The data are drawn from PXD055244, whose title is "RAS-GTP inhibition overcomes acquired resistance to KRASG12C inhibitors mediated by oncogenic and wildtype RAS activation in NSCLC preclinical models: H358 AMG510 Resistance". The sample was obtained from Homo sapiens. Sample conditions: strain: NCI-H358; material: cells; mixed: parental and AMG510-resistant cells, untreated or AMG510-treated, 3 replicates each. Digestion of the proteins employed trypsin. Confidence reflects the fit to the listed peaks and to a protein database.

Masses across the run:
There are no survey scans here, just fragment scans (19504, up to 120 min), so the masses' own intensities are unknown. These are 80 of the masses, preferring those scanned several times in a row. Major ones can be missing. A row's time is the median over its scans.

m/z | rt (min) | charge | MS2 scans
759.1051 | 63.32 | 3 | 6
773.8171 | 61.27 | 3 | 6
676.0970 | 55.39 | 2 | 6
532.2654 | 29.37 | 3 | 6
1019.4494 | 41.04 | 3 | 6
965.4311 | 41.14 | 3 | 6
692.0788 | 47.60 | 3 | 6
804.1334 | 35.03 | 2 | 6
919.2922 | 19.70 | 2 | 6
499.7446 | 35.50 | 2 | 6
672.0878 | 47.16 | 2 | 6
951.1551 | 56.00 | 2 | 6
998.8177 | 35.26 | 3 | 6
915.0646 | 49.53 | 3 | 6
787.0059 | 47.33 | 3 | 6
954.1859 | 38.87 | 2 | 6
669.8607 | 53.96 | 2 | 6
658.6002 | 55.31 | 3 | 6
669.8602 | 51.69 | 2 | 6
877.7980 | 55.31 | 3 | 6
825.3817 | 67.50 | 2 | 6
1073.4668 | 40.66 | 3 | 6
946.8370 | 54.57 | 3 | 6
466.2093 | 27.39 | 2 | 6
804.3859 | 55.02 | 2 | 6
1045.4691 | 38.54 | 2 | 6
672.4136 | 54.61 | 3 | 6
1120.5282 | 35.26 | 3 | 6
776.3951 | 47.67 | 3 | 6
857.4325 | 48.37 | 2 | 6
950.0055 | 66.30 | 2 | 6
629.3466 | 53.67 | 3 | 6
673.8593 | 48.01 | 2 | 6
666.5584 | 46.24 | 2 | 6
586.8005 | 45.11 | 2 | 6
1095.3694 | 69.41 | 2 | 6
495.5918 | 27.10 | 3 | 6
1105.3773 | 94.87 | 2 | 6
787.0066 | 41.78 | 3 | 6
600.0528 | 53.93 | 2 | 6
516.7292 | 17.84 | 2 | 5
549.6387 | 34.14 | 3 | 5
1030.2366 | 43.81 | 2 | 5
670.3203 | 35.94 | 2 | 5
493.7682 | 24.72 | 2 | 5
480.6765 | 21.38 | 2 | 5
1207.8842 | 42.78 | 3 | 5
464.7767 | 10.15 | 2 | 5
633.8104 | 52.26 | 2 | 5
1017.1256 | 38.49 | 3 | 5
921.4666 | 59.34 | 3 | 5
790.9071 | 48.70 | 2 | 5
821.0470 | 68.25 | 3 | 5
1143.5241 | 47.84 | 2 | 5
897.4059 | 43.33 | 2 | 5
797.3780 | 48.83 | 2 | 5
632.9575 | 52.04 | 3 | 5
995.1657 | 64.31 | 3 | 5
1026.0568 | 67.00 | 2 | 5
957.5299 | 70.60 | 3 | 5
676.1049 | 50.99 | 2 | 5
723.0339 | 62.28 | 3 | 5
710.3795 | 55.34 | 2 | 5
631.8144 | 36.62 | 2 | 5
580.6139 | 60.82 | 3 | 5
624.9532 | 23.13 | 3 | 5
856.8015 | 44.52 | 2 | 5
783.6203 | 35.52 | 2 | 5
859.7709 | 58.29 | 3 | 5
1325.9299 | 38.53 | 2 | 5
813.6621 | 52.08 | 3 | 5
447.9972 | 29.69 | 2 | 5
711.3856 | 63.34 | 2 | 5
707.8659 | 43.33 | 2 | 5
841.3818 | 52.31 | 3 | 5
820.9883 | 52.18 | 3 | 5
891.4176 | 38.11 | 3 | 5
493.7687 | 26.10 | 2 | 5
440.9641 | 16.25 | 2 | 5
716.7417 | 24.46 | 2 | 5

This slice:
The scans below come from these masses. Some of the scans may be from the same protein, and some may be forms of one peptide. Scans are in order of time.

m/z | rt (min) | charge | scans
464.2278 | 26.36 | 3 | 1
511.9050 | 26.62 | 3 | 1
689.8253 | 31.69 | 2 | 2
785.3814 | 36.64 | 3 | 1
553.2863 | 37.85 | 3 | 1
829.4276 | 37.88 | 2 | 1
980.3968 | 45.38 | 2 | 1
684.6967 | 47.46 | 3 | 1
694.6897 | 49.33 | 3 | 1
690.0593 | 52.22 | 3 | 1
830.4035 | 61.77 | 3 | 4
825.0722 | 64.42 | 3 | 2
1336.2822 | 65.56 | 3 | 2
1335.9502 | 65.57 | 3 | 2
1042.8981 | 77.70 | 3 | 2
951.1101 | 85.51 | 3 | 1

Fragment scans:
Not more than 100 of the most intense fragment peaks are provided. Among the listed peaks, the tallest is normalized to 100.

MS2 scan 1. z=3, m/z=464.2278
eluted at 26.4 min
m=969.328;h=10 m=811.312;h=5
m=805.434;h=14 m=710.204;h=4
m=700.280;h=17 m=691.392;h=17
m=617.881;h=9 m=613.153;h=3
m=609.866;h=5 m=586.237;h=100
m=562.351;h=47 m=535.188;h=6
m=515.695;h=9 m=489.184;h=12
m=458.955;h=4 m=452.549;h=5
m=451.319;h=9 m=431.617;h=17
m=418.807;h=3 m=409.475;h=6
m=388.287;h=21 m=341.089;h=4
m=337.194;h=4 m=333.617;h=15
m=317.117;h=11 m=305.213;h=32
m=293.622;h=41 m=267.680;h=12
Peak identities:
489.184,y_3 +S(+79.97)FR
586.237,y_4 +P
293.622,y_4++
700.280,y_5 +N
691.392,b_4
805.434,b_5 +N
305.213,tag ion
Sequence: (+304.21)-VSEANPS(+79.97)FR
Confidence: 0.75
Protein: Protocadherin beta-2 (PCDHB2, Q9Y5E7) (or a close relative), if the peptide is right

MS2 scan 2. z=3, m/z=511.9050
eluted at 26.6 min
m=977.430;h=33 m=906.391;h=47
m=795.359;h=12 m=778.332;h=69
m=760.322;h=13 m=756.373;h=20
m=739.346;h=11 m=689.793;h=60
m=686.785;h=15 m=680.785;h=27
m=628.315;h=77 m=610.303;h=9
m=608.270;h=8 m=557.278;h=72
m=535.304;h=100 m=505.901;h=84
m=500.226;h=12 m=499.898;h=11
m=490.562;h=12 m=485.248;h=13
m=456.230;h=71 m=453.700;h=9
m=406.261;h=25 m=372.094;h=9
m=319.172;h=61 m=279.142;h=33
Peak identities:
319.172,y_3 +GSR
456.230,y_4 +H
557.278,y_5 +T
279.142,y_5++
628.315,y_6 +A
756.373,y_7 +Q
406.261,b_1 +(+304.21)-T
535.304,b_2 +E
778.332,b_3 +Y(+79.97)
906.391,b_4 +Q
977.430,b_5 +A
608.270,b_7++ +TH
610.303,y_6-H2O
739.346,y_7-NH3
760.322,b_3-H2O
505.901,precursor-H2O+++
372.094,internal-Y(+79.97)Q
Sequence: (+304.21)-TEY(+79.97)QATHGSR
Confidence: 0.99
Protein: Band 4.1-like protein 4B (EPB41L4B, Q9H329)

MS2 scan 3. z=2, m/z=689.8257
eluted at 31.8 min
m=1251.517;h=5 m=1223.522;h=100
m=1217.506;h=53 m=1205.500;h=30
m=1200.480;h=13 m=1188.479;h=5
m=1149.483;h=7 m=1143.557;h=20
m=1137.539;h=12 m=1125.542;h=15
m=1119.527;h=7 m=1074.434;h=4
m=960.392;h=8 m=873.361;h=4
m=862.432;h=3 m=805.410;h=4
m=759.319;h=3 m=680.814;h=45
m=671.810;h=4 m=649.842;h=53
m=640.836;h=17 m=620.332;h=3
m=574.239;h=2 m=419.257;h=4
Peak identities:
574.239,y_4
759.319,y_6 +AN
873.361,y_7 +N
960.392,y_8 +S
419.257,b_1 +(+304.21)-N
620.332,b_3 +SN
805.410,b_5 +AN
862.432,b_6 +G
640.836,precursor-H3PO4++
680.814,precursor-H2O++
Sequence: (+304.21)-NSNANGY(+79.97)VR
Confidence: 0.99
Protein: Semaphorin-4C (SEMA4C, Q9C0C4)

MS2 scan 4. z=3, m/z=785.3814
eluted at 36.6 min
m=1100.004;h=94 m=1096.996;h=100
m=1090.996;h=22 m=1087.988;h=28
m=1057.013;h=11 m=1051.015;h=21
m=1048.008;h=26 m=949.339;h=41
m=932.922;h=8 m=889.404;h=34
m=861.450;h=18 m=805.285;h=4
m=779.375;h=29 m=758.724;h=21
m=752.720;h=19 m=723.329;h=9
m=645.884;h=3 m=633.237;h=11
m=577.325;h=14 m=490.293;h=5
Peak identities:
633.237,y_4
805.285,y_6 +GD
949.339,y_8 +GS
889.404,y_13++
932.922,y_14++ +S
490.293,b_2 +(+304.21)-GQ
577.325,b_3 +S
645.884,b_7++
861.450,b_12++
752.720,precursor-H3PO4+++
779.375,precursor-H2O+++
Sequence: (+304.21)-GQSPPSK(+304.21)DGSGDY(+79.97)QSR
Confidence: 0.90
Protein: Misshapen-like kinase 1 (MINK1, Q8N4C8)

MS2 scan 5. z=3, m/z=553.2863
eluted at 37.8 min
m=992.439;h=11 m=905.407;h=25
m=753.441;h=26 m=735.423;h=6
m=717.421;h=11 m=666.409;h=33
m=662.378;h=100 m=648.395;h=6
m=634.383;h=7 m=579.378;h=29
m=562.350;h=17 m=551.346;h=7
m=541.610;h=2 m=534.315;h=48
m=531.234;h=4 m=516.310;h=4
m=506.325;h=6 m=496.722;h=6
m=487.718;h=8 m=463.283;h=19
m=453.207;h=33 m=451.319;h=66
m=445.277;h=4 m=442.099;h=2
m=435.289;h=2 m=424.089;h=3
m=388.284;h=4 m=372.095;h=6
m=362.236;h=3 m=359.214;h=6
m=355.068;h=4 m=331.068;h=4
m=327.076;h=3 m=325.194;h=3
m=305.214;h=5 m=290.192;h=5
Peak identities:
451.319,y_1 +K(+304.21)
579.378,y_2 +Q
290.192,y_2++
666.409,y_3 +S
753.441,y_4 +S
362.236,b_1 +(+304.21)-G
463.283,b_2 +T
534.315,b_3 +A
662.378,b_4 +Q
905.407,b_5 +Y(+79.97)
992.439,b_6 +S
562.350,y_2-NH3
648.395,y_3-H2O
325.194,y_3-NH3++
735.423,y_4-H2O
516.310,b_3-H2O
435.289,a_2
506.325,a_3
634.383,a_4
331.068,internal-Y(+79.97)S
372.095,internal-QY(+79.97)
305.214,tag ion
Sequence: (+304.21)-GTAQY(+79.97)SSQK(+304.21)
Confidence: 0.99
Protein: Plakophilin-2 (PKP2, Q99959)

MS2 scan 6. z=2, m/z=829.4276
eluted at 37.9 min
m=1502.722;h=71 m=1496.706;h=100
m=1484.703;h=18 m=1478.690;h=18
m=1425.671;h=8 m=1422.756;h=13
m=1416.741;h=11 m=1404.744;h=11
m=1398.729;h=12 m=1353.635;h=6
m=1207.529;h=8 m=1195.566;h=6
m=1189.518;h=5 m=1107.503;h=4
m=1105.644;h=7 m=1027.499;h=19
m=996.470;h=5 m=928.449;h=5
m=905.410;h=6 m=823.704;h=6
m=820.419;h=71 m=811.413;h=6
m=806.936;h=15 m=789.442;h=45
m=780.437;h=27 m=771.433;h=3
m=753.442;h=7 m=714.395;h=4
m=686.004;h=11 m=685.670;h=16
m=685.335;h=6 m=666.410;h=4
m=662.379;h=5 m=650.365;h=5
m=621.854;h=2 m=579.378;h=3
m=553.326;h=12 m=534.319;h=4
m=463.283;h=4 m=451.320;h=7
The same neutral mass as scan 5, at another charge and at about the same time. Shared peaks include scan 5's b_2, b_3, b_4, b_5, y_1, y_2, y_3 and y_4.
Peak identities:
451.320,y_1 +K(+304.21)
579.378,y_2 +Q
666.410,y_3 +S
753.442,y_4 +S
996.470,y_5 +Y(+79.97)
1195.566,y_7 +AQ
463.283,b_2 +(+304.21)-GT
534.319,b_3 +A
662.379,b_4 +Q
905.410,b_5 +Y(+79.97)
1207.529,b_8 +SSQ
1107.503,y_6-NH3
1189.518,b_8-H2O
780.437,precursor-H3PO4++
820.419,precursor-H2O++
Sequence: (+304.21)-GTAQY(+79.97)SSQK(+304.21)
Confidence: 0.99
Protein: Plakophilin-2 (PKP2, Q99959)

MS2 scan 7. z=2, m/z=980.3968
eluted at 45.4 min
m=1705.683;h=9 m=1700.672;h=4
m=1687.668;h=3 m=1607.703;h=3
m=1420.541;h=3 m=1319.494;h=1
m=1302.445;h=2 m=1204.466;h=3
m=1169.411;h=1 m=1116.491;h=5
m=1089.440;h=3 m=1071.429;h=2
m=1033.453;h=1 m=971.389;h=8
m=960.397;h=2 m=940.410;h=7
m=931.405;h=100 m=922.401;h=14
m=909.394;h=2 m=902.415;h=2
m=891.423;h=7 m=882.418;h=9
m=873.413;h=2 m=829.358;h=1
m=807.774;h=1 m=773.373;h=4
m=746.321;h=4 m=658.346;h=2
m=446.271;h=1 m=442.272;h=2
Peak identities:
446.271,y_4
746.321,y_6 +GY(+79.97)
1302.445,y_10
442.272,b_1 +(+304.21)-H
658.346,b_3 +TD
773.373,b_4 +D
902.415,b_5 +E
1033.453,b_6 +M
829.358,y_7-H3PO4
960.397,y_8-H3PO4
1089.440,y_9-H3PO4
1169.411,y_9-H2O
1204.466,y_10-H3PO4
1319.494,y_11-H3PO4
1420.541,y_12-H3PO4
1116.491,b_7-H3PO4
931.405,precursor-H3PO4++
971.389,precursor-H2O++
Sequence: (+304.21)-HTDDEMT(+79.97)GY(+79.97)VATR
Confidence: 0.98
Protein: Mitogen-activated protein kinase 14 (MAPK14, Q16539)

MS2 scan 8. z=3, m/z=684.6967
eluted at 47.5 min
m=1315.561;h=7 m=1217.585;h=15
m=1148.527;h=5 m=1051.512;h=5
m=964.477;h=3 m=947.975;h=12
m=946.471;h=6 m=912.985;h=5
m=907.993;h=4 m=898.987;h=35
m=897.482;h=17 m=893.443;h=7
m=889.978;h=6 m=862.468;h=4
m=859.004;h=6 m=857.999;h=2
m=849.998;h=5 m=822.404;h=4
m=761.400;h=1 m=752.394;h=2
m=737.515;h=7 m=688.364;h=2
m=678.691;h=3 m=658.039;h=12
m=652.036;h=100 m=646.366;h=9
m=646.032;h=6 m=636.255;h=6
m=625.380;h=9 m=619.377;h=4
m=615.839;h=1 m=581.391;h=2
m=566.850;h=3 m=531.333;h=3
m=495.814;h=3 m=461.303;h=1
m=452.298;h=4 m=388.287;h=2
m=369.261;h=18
Peak identities:
822.404,y_3 +Y(+79.97)QK(+304.21)
893.443,y_4 +A
964.477,y_5 +A
1051.512,y_6 +S
1315.561,y_8 +PS(+79.97)
737.515,b_1 +(+304.21)-K(+304.21)
369.261,b_1++
615.839,b_6++
1217.585,y_8-H3PO4
452.298,b_3-H3PO4++
495.814,b_4-H3PO4++
531.333,b_5-H3PO4++
566.850,b_6-H3PO4++
688.364,b_7-H3PO4++
752.394,b_8-H3PO4++
652.036,precursor-H3PO4+++
678.691,precursor-H2O+++
Sequence: (+304.21)-K(+304.21)PS(+79.97)SAAY(+79.97)QK(+304.21)
Confidence: 0.95
Other contenders: (+304.21)-K(+304.21)PSS(+79.97)AAY(+79.97)QK(+304.21) [0.05]
The peaks do not settle the modification site.
Protein: Syndecan-2 (SDC2, P34741)

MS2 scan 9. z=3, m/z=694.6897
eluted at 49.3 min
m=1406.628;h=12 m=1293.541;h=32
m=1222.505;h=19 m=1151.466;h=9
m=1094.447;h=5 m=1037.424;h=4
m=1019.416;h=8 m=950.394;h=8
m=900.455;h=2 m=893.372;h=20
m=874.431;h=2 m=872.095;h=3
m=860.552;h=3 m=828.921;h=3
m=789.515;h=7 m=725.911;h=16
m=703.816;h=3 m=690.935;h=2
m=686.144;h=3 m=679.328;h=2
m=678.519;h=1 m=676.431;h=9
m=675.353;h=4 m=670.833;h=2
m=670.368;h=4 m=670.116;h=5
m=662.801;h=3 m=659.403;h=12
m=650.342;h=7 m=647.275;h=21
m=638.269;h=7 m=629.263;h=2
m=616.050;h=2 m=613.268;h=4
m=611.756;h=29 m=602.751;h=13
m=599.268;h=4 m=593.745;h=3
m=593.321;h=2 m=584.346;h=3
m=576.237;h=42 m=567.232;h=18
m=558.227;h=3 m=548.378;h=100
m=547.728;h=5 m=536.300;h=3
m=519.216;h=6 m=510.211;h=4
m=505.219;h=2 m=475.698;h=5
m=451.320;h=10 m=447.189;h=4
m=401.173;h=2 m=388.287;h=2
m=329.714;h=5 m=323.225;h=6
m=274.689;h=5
Peak identities:
451.320,y_1 +K(+304.21)
548.378,y_2 +P
274.689,y_2++
676.431,y_3 +Q
789.515,y_4 +L
860.552,y_5 +A
536.300,b_3 +(+304.21)-GSS
593.321,b_4 +G
650.342,b_5 +G
893.372,b_6 +Y(+79.97)
950.394,b_7 +G
1037.424,b_8 +S
1094.447,b_9 +G
1151.466,b_10 +G
1222.505,b_11 +A
1293.541,b_12 +A
1406.628,b_13 +L
659.403,y_3-NH3
1019.416,b_8-H2O
Sequence: (+304.21)-GSSGGY(+79.97)GSGGAALQPK(+304.21)
Confidence: 0.99
Protein: WAS/WASL-interacting protein family member 2 (WIPF2, Q8TF74)

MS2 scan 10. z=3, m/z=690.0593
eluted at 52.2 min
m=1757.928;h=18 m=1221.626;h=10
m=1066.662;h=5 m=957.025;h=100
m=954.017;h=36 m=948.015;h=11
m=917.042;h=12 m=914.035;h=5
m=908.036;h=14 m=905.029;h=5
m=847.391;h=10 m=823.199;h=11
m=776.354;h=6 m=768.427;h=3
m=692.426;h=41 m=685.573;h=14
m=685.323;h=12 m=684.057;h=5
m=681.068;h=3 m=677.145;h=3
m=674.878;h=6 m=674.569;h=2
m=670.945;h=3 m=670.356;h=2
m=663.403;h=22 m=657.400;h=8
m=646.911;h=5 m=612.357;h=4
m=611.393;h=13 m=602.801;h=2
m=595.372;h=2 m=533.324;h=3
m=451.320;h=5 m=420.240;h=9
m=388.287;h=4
Peak identities:
451.320,y_1 +K(+304.21)
595.372,y_3 +SG
692.426,y_4 +P
611.393,y_6++ +PK(+304.21)
646.911,y_7++ +A
768.427,y_8++ +Y(+79.97)
420.240,b_1 +(+304.21)-D
533.324,b_2 +L
776.354,b_3 +Y(+79.97)
847.391,b_4 +A
657.400,precursor-H3PO4+++
684.057,precursor-H2O+++
Sequence: (+304.21)-DLY(+79.97)APK(+304.21)PSGK(+304.21)
Confidence: 0.99
Protein: Protocadherin-1 (PCDH1, Q08174)

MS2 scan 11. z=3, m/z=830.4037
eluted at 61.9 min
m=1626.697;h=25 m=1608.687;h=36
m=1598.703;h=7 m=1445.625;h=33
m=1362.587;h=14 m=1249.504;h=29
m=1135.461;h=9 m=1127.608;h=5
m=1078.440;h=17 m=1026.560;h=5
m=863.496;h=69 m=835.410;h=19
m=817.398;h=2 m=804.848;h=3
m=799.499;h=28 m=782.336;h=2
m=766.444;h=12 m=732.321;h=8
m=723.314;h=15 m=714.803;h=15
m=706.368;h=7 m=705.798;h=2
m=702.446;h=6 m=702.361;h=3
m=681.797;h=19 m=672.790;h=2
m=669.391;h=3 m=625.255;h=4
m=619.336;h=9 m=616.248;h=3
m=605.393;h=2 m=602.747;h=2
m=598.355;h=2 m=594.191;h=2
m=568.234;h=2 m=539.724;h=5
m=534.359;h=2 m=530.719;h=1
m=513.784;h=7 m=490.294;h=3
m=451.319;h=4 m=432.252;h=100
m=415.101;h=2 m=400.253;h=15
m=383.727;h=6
Peak identities:
451.319,y_1 +K(+304.21)
598.355,y_2 +M(+15.99)
669.391,y_3 +A
766.444,y_4 +P
383.727,y_4++
863.496,y_5 +P
432.252,y_5++
1026.560,y_6 +Y
513.784,y_6++
1127.608,y_7 +T
490.294,b_2 +(+304.21)-GQ
619.336,b_3 +E
706.368,b_4 +S
835.410,b_5 +E
1078.440,b_6 +Y(+79.97)
1135.461,b_7 +G
1249.504,b_8 +N
1362.587,b_9 +I
1626.697,b_11 +TY
534.359,y_2-CH4SO
605.393,y_3-CH4SO
702.446,y_4-CH4SO
799.499,y_5-CH4SO
400.253,y_5-CH4SO++
817.398,b_5-H2O
1445.625,b_10-H2O
1608.687,b_11-H2O
1598.703,a_11
415.101,internal-Y(+79.97)GN
Sequence: (+304.21)-GQESEY(+79.97)GNITYPPAM(+15.99)K(+304.21)
Confidence: 0.99
Protein: Tyrosine-protein phosphatase non-receptor type 6 (PTPN6, P29350)

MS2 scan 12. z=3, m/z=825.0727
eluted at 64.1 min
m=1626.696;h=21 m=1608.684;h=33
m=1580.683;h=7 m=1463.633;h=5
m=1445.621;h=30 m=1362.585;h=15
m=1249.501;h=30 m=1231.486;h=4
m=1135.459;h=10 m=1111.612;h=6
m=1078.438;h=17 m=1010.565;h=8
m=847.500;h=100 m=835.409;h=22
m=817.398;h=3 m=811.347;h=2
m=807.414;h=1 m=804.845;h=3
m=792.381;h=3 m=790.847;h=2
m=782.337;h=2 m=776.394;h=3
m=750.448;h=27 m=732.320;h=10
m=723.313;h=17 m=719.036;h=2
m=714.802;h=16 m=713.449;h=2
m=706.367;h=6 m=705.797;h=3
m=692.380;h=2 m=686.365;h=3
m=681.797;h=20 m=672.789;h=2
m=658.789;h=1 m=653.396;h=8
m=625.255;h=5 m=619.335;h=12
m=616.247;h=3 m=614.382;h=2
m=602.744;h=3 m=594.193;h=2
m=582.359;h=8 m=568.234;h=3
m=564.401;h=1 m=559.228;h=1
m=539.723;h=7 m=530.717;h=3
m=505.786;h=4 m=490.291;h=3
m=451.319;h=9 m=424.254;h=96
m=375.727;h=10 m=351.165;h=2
Against scan 11, the neutral mass is about 15.99 Da lighter. The peaks in common include that scan's b_4, b_5, b_6, b_7, b_8, b_9, b_11 and y_1. Shifted by that mass, divided by the ion's charge: that scan's y_2 to 582.359, y_3 to 653.396, y_4 to 750.448, y_4++ to 375.727, y_5 to 847.500.
Peak identities:
451.319,y_1 +K(+304.21)
582.359,y_2 +M
653.396,y_3 +A
750.448,y_4 +P
375.727,y_4++
847.500,y_5 +P
424.254,y_5++
1010.565,y_6 +Y
505.786,y_6++
1111.612,y_7 +T
490.291,b_2 +(+304.21)-GQ
619.335,b_3 +E
706.367,b_4 +S
835.409,b_5 +E
1078.438,b_6 +Y(+79.97)
1135.459,b_7 +G
1249.501,b_8 +N
1362.585,b_9 +I
1463.633,b_10 +T
1626.696,b_11 +Y
817.398,b_5-H2O
1231.486,b_8-H2O
1445.621,b_10-H2O
1608.684,b_11-H2O
807.414,a_5
Sequence: (+304.21)-GQESEY(+79.97)GNITYPPAMK(+304.21)
Confidence: 0.99
Protein: Tyrosine-protein phosphatase non-receptor type 6 (PTPN6, P29350)

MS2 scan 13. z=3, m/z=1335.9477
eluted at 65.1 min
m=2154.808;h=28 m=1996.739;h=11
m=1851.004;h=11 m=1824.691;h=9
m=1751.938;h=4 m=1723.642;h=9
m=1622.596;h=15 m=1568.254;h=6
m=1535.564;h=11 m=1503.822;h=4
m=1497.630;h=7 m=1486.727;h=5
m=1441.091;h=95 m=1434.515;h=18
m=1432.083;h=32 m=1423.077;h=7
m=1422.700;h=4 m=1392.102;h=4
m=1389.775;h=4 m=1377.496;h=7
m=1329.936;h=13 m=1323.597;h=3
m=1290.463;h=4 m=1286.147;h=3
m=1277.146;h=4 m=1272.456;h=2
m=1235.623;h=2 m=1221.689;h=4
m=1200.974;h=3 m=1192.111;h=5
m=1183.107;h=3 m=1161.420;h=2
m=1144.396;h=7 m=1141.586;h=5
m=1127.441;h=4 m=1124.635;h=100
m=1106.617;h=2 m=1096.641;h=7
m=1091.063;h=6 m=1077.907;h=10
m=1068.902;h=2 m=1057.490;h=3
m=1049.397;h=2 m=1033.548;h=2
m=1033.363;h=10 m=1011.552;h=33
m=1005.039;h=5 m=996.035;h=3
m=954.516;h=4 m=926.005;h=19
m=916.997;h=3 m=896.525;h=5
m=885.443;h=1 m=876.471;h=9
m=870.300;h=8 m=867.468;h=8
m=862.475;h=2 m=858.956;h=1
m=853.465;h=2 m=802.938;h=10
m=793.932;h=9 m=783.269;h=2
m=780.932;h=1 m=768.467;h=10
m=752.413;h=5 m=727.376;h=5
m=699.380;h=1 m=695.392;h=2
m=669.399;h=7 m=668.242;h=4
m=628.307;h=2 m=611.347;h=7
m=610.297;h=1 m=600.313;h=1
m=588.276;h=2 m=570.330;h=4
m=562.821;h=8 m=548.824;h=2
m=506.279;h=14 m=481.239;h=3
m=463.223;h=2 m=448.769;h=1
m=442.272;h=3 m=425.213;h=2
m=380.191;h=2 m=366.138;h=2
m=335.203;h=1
Peak identities:
425.213,y_3 +SYR
668.242,y_4 +Y(+79.97)
783.269,y_5 +D
870.300,y_6 +S
1033.363,y_7 +Y
1161.420,y_8 +Q
1290.463,y_9 +E
1377.496,y_10 +S
1434.515,y_11 +G
1535.564,y_12 +T
1622.596,y_13 +S
1723.642,y_14 +T
1824.691,y_15 +T
1996.739,y_17 +GD
1049.397,y_18++ +T
2154.808,y_19 +G
1077.907,y_19++
1127.441,y_20++ +V
1200.974,y_21++ +F
1441.091,y_26++
1497.630,y_27++ +L
442.272,b_1 +(+304.21)-H
570.330,b_2 +Q
669.399,b_3 +V
335.203,b_3++
768.467,b_4 +V
896.525,b_5 +Q
448.769,b_5++
1011.552,b_6 +D
506.279,b_6++
1124.635,b_7 +L
562.821,b_7++
1221.689,b_8 +P
611.347,b_8++
1389.775,b_10 +PA
695.392,b_10++
1503.822,b_11 +N
752.413,b_11++
802.938,b_12++ +T
1751.938,b_13 +F
876.471,b_13++
1851.004,b_14 +V
926.005,b_14++
954.516,b_15++ +G
1005.039,b_16++ +T
1033.548,b_17++ +G
1091.063,b_18++ +D
1141.586,b_19++ +T
1192.111,b_20++ +T
1235.623,b_21++ +S
1286.147,b_22++ +T
1422.700,b_25++ +GSE
1486.727,b_26++ +Q
1568.254,b_27++ +Y
1144.396,y_8-NH3
1272.456,y_9-H2O
1068.902,y_19-H2O++
1432.083,y_26-H2O++
1106.617,b_7-H2O
793.932,b_12-H2O++
867.468,b_13-H2O++
916.997,b_14-H2O++
996.035,b_16-H2O++
1183.107,b_20-H2O++
1277.146,b_22-H2O++
1096.641,a_7
1329.936,precursor-NH3+++
380.191,internal-PPAN
481.239,internal-PPANT
628.307,internal-PPANTF
Sequence: (+304.21)-HQVVQDLPPANTFVGTGDTTSTGSEQYSDY(+79.97)SYR at M+1
Confidence: 0.85
Other contenders: (+304.21)-HQVVQDLPPANTFVGTGDTTSTGSEQYSDYSY(+79.97)R at M+1 [0.10]
The peaks do not settle the modification site.
Protein: Protocadherin-1 (PCDH1, Q08174)

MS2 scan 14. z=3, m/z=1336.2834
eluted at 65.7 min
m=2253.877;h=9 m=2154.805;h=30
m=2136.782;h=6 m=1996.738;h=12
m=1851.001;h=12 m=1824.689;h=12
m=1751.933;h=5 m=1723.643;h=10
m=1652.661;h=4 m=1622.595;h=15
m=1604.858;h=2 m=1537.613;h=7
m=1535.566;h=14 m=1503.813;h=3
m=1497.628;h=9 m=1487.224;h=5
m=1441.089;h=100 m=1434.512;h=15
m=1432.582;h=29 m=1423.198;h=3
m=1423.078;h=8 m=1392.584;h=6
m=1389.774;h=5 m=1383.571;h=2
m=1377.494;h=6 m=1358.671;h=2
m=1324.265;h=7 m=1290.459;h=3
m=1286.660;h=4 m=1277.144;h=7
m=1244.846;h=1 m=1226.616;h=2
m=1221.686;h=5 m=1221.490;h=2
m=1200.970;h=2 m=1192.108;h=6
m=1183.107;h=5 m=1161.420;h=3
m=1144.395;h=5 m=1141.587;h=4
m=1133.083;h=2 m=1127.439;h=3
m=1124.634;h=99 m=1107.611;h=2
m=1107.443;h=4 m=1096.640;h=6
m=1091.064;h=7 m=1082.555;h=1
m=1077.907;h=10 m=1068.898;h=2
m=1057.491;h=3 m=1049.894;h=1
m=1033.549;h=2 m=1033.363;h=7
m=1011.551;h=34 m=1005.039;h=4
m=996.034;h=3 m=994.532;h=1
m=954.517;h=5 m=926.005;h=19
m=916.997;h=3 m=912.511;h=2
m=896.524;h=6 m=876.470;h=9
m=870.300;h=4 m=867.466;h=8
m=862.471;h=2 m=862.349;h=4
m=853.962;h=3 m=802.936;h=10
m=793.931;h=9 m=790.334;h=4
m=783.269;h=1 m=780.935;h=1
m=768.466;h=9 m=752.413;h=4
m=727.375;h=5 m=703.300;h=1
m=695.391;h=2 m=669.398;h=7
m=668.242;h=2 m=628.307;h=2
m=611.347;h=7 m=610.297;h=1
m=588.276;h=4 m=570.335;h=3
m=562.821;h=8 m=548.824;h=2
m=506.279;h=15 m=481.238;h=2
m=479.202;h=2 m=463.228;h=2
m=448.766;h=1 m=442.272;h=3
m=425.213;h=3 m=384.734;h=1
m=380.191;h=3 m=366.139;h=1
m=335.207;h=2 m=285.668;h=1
Peak identities:
425.213,y_3 +SYR
668.242,y_4 +Y(+79.97)
783.269,y_5 +D
870.300,y_6 +S
1033.363,y_7 +Y
1161.420,y_8 +Q
1290.459,y_9 +E
1377.494,y_10 +S
1434.512,y_11 +G
1535.566,y_12 +T
1622.595,y_13 +S
1723.643,y_14 +T
1824.689,y_15 +T
1996.738,y_17 +GD
2154.805,y_19 +GT
1077.907,y_19++
2253.877,y_20 +V
1127.439,y_20++
1200.970,y_21++ +F
1441.089,y_26++
1497.628,y_27++ +L
442.272,b_1 +(+304.21)-H
570.335,b_2 +Q
285.668,b_2++
669.398,b_3 +V
768.466,b_4 +V
384.734,b_4++
896.524,b_5 +Q
448.766,b_5++
1011.551,b_6 +D
506.279,b_6++
1124.634,b_7 +L
562.821,b_7++
1221.686,b_8 +P
611.347,b_8++
1389.774,b_10 +PA
695.391,b_10++
1503.813,b_11 +N
752.413,b_11++
1604.858,b_12 +T
802.936,b_12++
1751.933,b_13 +F
876.470,b_13++
1851.001,b_14 +V
926.005,b_14++
954.517,b_15++ +G
1005.039,b_16++ +T
1033.549,b_17++ +G
1091.064,b_18++ +D
1141.587,b_19++ +T
1192.108,b_20++ +T
1144.395,y_8-NH3
2136.782,y_19-H2O
1068.898,y_19-H2O++
1383.571,y_25-H2O++
1432.582,y_26-NH3++
994.532,b_6-NH3
1107.611,b_7-NH3
793.931,b_12-H2O++
867.466,b_13-H2O++
916.997,b_14-H2O++
996.034,b_16-H2O++
1082.555,b_18-NH3++
1133.083,b_19-NH3++
1183.107,b_20-H2O++
1226.616,b_21-H2O++
1277.144,b_22-H2O++
1096.640,a_7
380.191,internal-PPAN
481.238,internal-PPANT
628.307,internal-PPANTF
Sequence: (+304.21)-HQVVQDLPPANTFVGTGDTTSTGSEQYSDY(+79.97)SYR at M+2
Confidence: 0.75
Other contenders: (+304.21)-HQVVQDLPPANTFVGTGDTTSTGSEQY(+79.97)SDYSYR at M+2 [0.15]; (+304.21)-HQVVQDLPPANTFVGTGDTTSTGSEQYSDYSY(+79.97)R at M+2 [0.10]
The peaks do not settle the modification site.
Protein: Protocadherin-1 (PCDH1, Q08174)

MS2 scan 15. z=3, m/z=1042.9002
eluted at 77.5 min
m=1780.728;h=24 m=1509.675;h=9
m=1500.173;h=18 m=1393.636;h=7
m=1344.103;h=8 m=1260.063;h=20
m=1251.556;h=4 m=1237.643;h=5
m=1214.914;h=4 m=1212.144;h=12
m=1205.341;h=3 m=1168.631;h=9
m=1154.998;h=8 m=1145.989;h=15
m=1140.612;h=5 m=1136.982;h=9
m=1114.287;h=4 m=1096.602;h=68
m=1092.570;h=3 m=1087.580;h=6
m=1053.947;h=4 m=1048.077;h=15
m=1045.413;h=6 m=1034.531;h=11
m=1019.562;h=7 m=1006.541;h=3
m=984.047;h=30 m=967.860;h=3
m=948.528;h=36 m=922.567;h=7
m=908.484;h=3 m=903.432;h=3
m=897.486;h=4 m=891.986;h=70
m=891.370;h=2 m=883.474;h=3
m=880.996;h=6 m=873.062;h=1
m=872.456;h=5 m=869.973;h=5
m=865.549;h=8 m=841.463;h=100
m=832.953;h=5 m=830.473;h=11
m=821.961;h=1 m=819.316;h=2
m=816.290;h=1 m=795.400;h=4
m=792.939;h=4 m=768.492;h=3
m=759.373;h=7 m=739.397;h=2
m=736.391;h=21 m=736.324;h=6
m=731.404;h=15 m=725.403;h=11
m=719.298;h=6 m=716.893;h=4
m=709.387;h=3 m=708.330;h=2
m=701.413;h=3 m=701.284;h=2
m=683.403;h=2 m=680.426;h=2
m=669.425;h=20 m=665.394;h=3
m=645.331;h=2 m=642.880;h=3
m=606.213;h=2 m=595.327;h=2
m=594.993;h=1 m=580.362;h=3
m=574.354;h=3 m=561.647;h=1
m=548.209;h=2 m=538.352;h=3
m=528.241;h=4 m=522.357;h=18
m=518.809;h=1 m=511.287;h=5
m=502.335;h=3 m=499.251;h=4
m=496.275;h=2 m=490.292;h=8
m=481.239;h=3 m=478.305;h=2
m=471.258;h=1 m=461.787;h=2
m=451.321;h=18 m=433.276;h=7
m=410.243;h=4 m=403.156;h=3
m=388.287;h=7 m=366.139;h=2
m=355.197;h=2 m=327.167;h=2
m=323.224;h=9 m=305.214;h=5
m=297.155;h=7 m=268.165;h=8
Peak identities: -
Sequence: no peptide assigned

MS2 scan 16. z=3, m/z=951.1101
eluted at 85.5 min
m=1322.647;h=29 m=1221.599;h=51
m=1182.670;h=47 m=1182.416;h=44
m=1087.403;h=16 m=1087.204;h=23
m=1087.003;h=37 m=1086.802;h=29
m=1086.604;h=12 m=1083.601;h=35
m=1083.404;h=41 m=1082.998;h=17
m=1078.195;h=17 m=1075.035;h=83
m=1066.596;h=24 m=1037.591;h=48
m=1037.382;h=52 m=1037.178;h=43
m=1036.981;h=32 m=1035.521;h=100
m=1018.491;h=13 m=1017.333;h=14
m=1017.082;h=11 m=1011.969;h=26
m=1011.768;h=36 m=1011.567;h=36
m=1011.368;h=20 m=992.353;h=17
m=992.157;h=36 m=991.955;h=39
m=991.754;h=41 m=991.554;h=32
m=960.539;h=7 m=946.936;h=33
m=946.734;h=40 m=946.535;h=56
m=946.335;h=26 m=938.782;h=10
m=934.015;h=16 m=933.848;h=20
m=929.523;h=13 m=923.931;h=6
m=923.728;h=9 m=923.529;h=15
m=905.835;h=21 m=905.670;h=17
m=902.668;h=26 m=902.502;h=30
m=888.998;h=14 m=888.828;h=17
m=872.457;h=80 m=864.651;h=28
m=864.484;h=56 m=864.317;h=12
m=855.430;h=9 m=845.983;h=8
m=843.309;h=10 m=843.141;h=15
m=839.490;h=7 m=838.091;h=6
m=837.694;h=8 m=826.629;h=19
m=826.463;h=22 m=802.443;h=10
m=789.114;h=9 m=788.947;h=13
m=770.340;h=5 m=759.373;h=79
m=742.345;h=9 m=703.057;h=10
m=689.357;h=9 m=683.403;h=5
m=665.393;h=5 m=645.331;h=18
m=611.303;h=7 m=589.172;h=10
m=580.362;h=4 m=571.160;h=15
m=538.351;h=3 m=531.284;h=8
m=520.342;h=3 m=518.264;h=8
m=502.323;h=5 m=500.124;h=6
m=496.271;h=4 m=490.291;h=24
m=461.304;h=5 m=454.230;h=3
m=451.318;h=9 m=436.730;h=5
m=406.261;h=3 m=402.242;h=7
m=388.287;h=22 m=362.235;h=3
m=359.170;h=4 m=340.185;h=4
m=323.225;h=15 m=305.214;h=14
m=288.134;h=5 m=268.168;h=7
Peak identities:
402.242,y_3 +QVR
531.284,y_4 +E
645.331,y_5 +N
759.373,y_6 +N
872.457,y_7 +I
436.730,y_7++
1035.521,y_8 +Y
518.264,y_8++
1221.599,y_9 +W
611.303,y_9++
1322.647,y_10 +T
742.345,y_6-NH3
855.430,y_7-NH3
1018.491,y_8-NH3
305.214,tag ion
Sequence: (+304.21)-VS(+79.97)QDDPEVQFTWYINNEQVR
Confidence: 0.80

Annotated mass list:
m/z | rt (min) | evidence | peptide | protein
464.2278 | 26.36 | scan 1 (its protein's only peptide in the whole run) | (+304.21)-VSEANPS(+79.97)FR (uncertain) | PCDHB2 (or a close relative), if the peptide is right (rests on one peptide)
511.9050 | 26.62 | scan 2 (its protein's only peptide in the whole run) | (+304.21)-TEY(+79.97)QATHGSR | EPB41L4B (rests on one peptide)
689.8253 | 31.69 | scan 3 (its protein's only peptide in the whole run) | (+304.21)-NSNANGY(+79.97)VR | SEMA4C (rests on one peptide)
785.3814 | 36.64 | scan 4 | (+304.21)-GQSPPSK(+304.21)DGSGDY(+79.97)QSR | MINK1
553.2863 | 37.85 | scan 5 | (+304.21)-GTAQY(+79.97)SSQK(+304.21) | PKP2
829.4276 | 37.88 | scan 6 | (+304.21)-GTAQY(+79.97)SSQK(+304.21) | PKP2
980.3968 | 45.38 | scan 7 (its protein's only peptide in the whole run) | (+304.21)-HTDDEMT(+79.97)GY(+79.97)VATR | MAPK14 (rests on one peptide)
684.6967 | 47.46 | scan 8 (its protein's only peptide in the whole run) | (+304.21)-K(+304.21)PS(+79.97)SAAY(+79.97)QK(+304.21) (site uncertain) | SDC2 (rests on one peptide)
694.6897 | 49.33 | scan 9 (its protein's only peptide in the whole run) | (+304.21)-GSSGGY(+79.97)GSGGAALQPK(+304.21) | WIPF2 (rests on one peptide)
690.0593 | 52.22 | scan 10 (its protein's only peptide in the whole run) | (+304.21)-DLY(+79.97)APK(+304.21)PSGK(+304.21) | PCDH1 (rests on one peptide)
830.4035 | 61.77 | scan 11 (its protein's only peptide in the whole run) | (+304.21)-GQESEY(+79.97)GNITYPPAM(+15.99)K(+304.21) | PTPN6 (rests on one peptide)
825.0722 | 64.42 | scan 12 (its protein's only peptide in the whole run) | (+304.21)-GQESEY(+79.97)GNITYPPAMK(+304.21) | PTPN6 (rests on one peptide)
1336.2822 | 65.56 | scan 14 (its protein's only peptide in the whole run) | (+304.21)-HQVVQDLPPANTFVGTGDTTSTGSEQYSDY(+79.97)SYR at M+2 (site uncertain) | PCDH1 (rests on one peptide)
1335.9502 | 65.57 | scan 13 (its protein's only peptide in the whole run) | (+304.21)-HQVVQDLPPANTFVGTGDTTSTGSEQYSDY(+79.97)SYR at M+1 (site uncertain) | PCDH1 (rests on one peptide)
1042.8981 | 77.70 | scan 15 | no label | -
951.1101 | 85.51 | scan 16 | (+304.21)-VS(+79.97)QDDPEVQFTWYINNEQVR (uncertain) | -

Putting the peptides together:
- Scans 10, 13 and 14: 2 peptides of Protocadherin-1 (PCDH1, Q08174). These scans cover residues 895-904 and 991-1023 of its 1060 residues.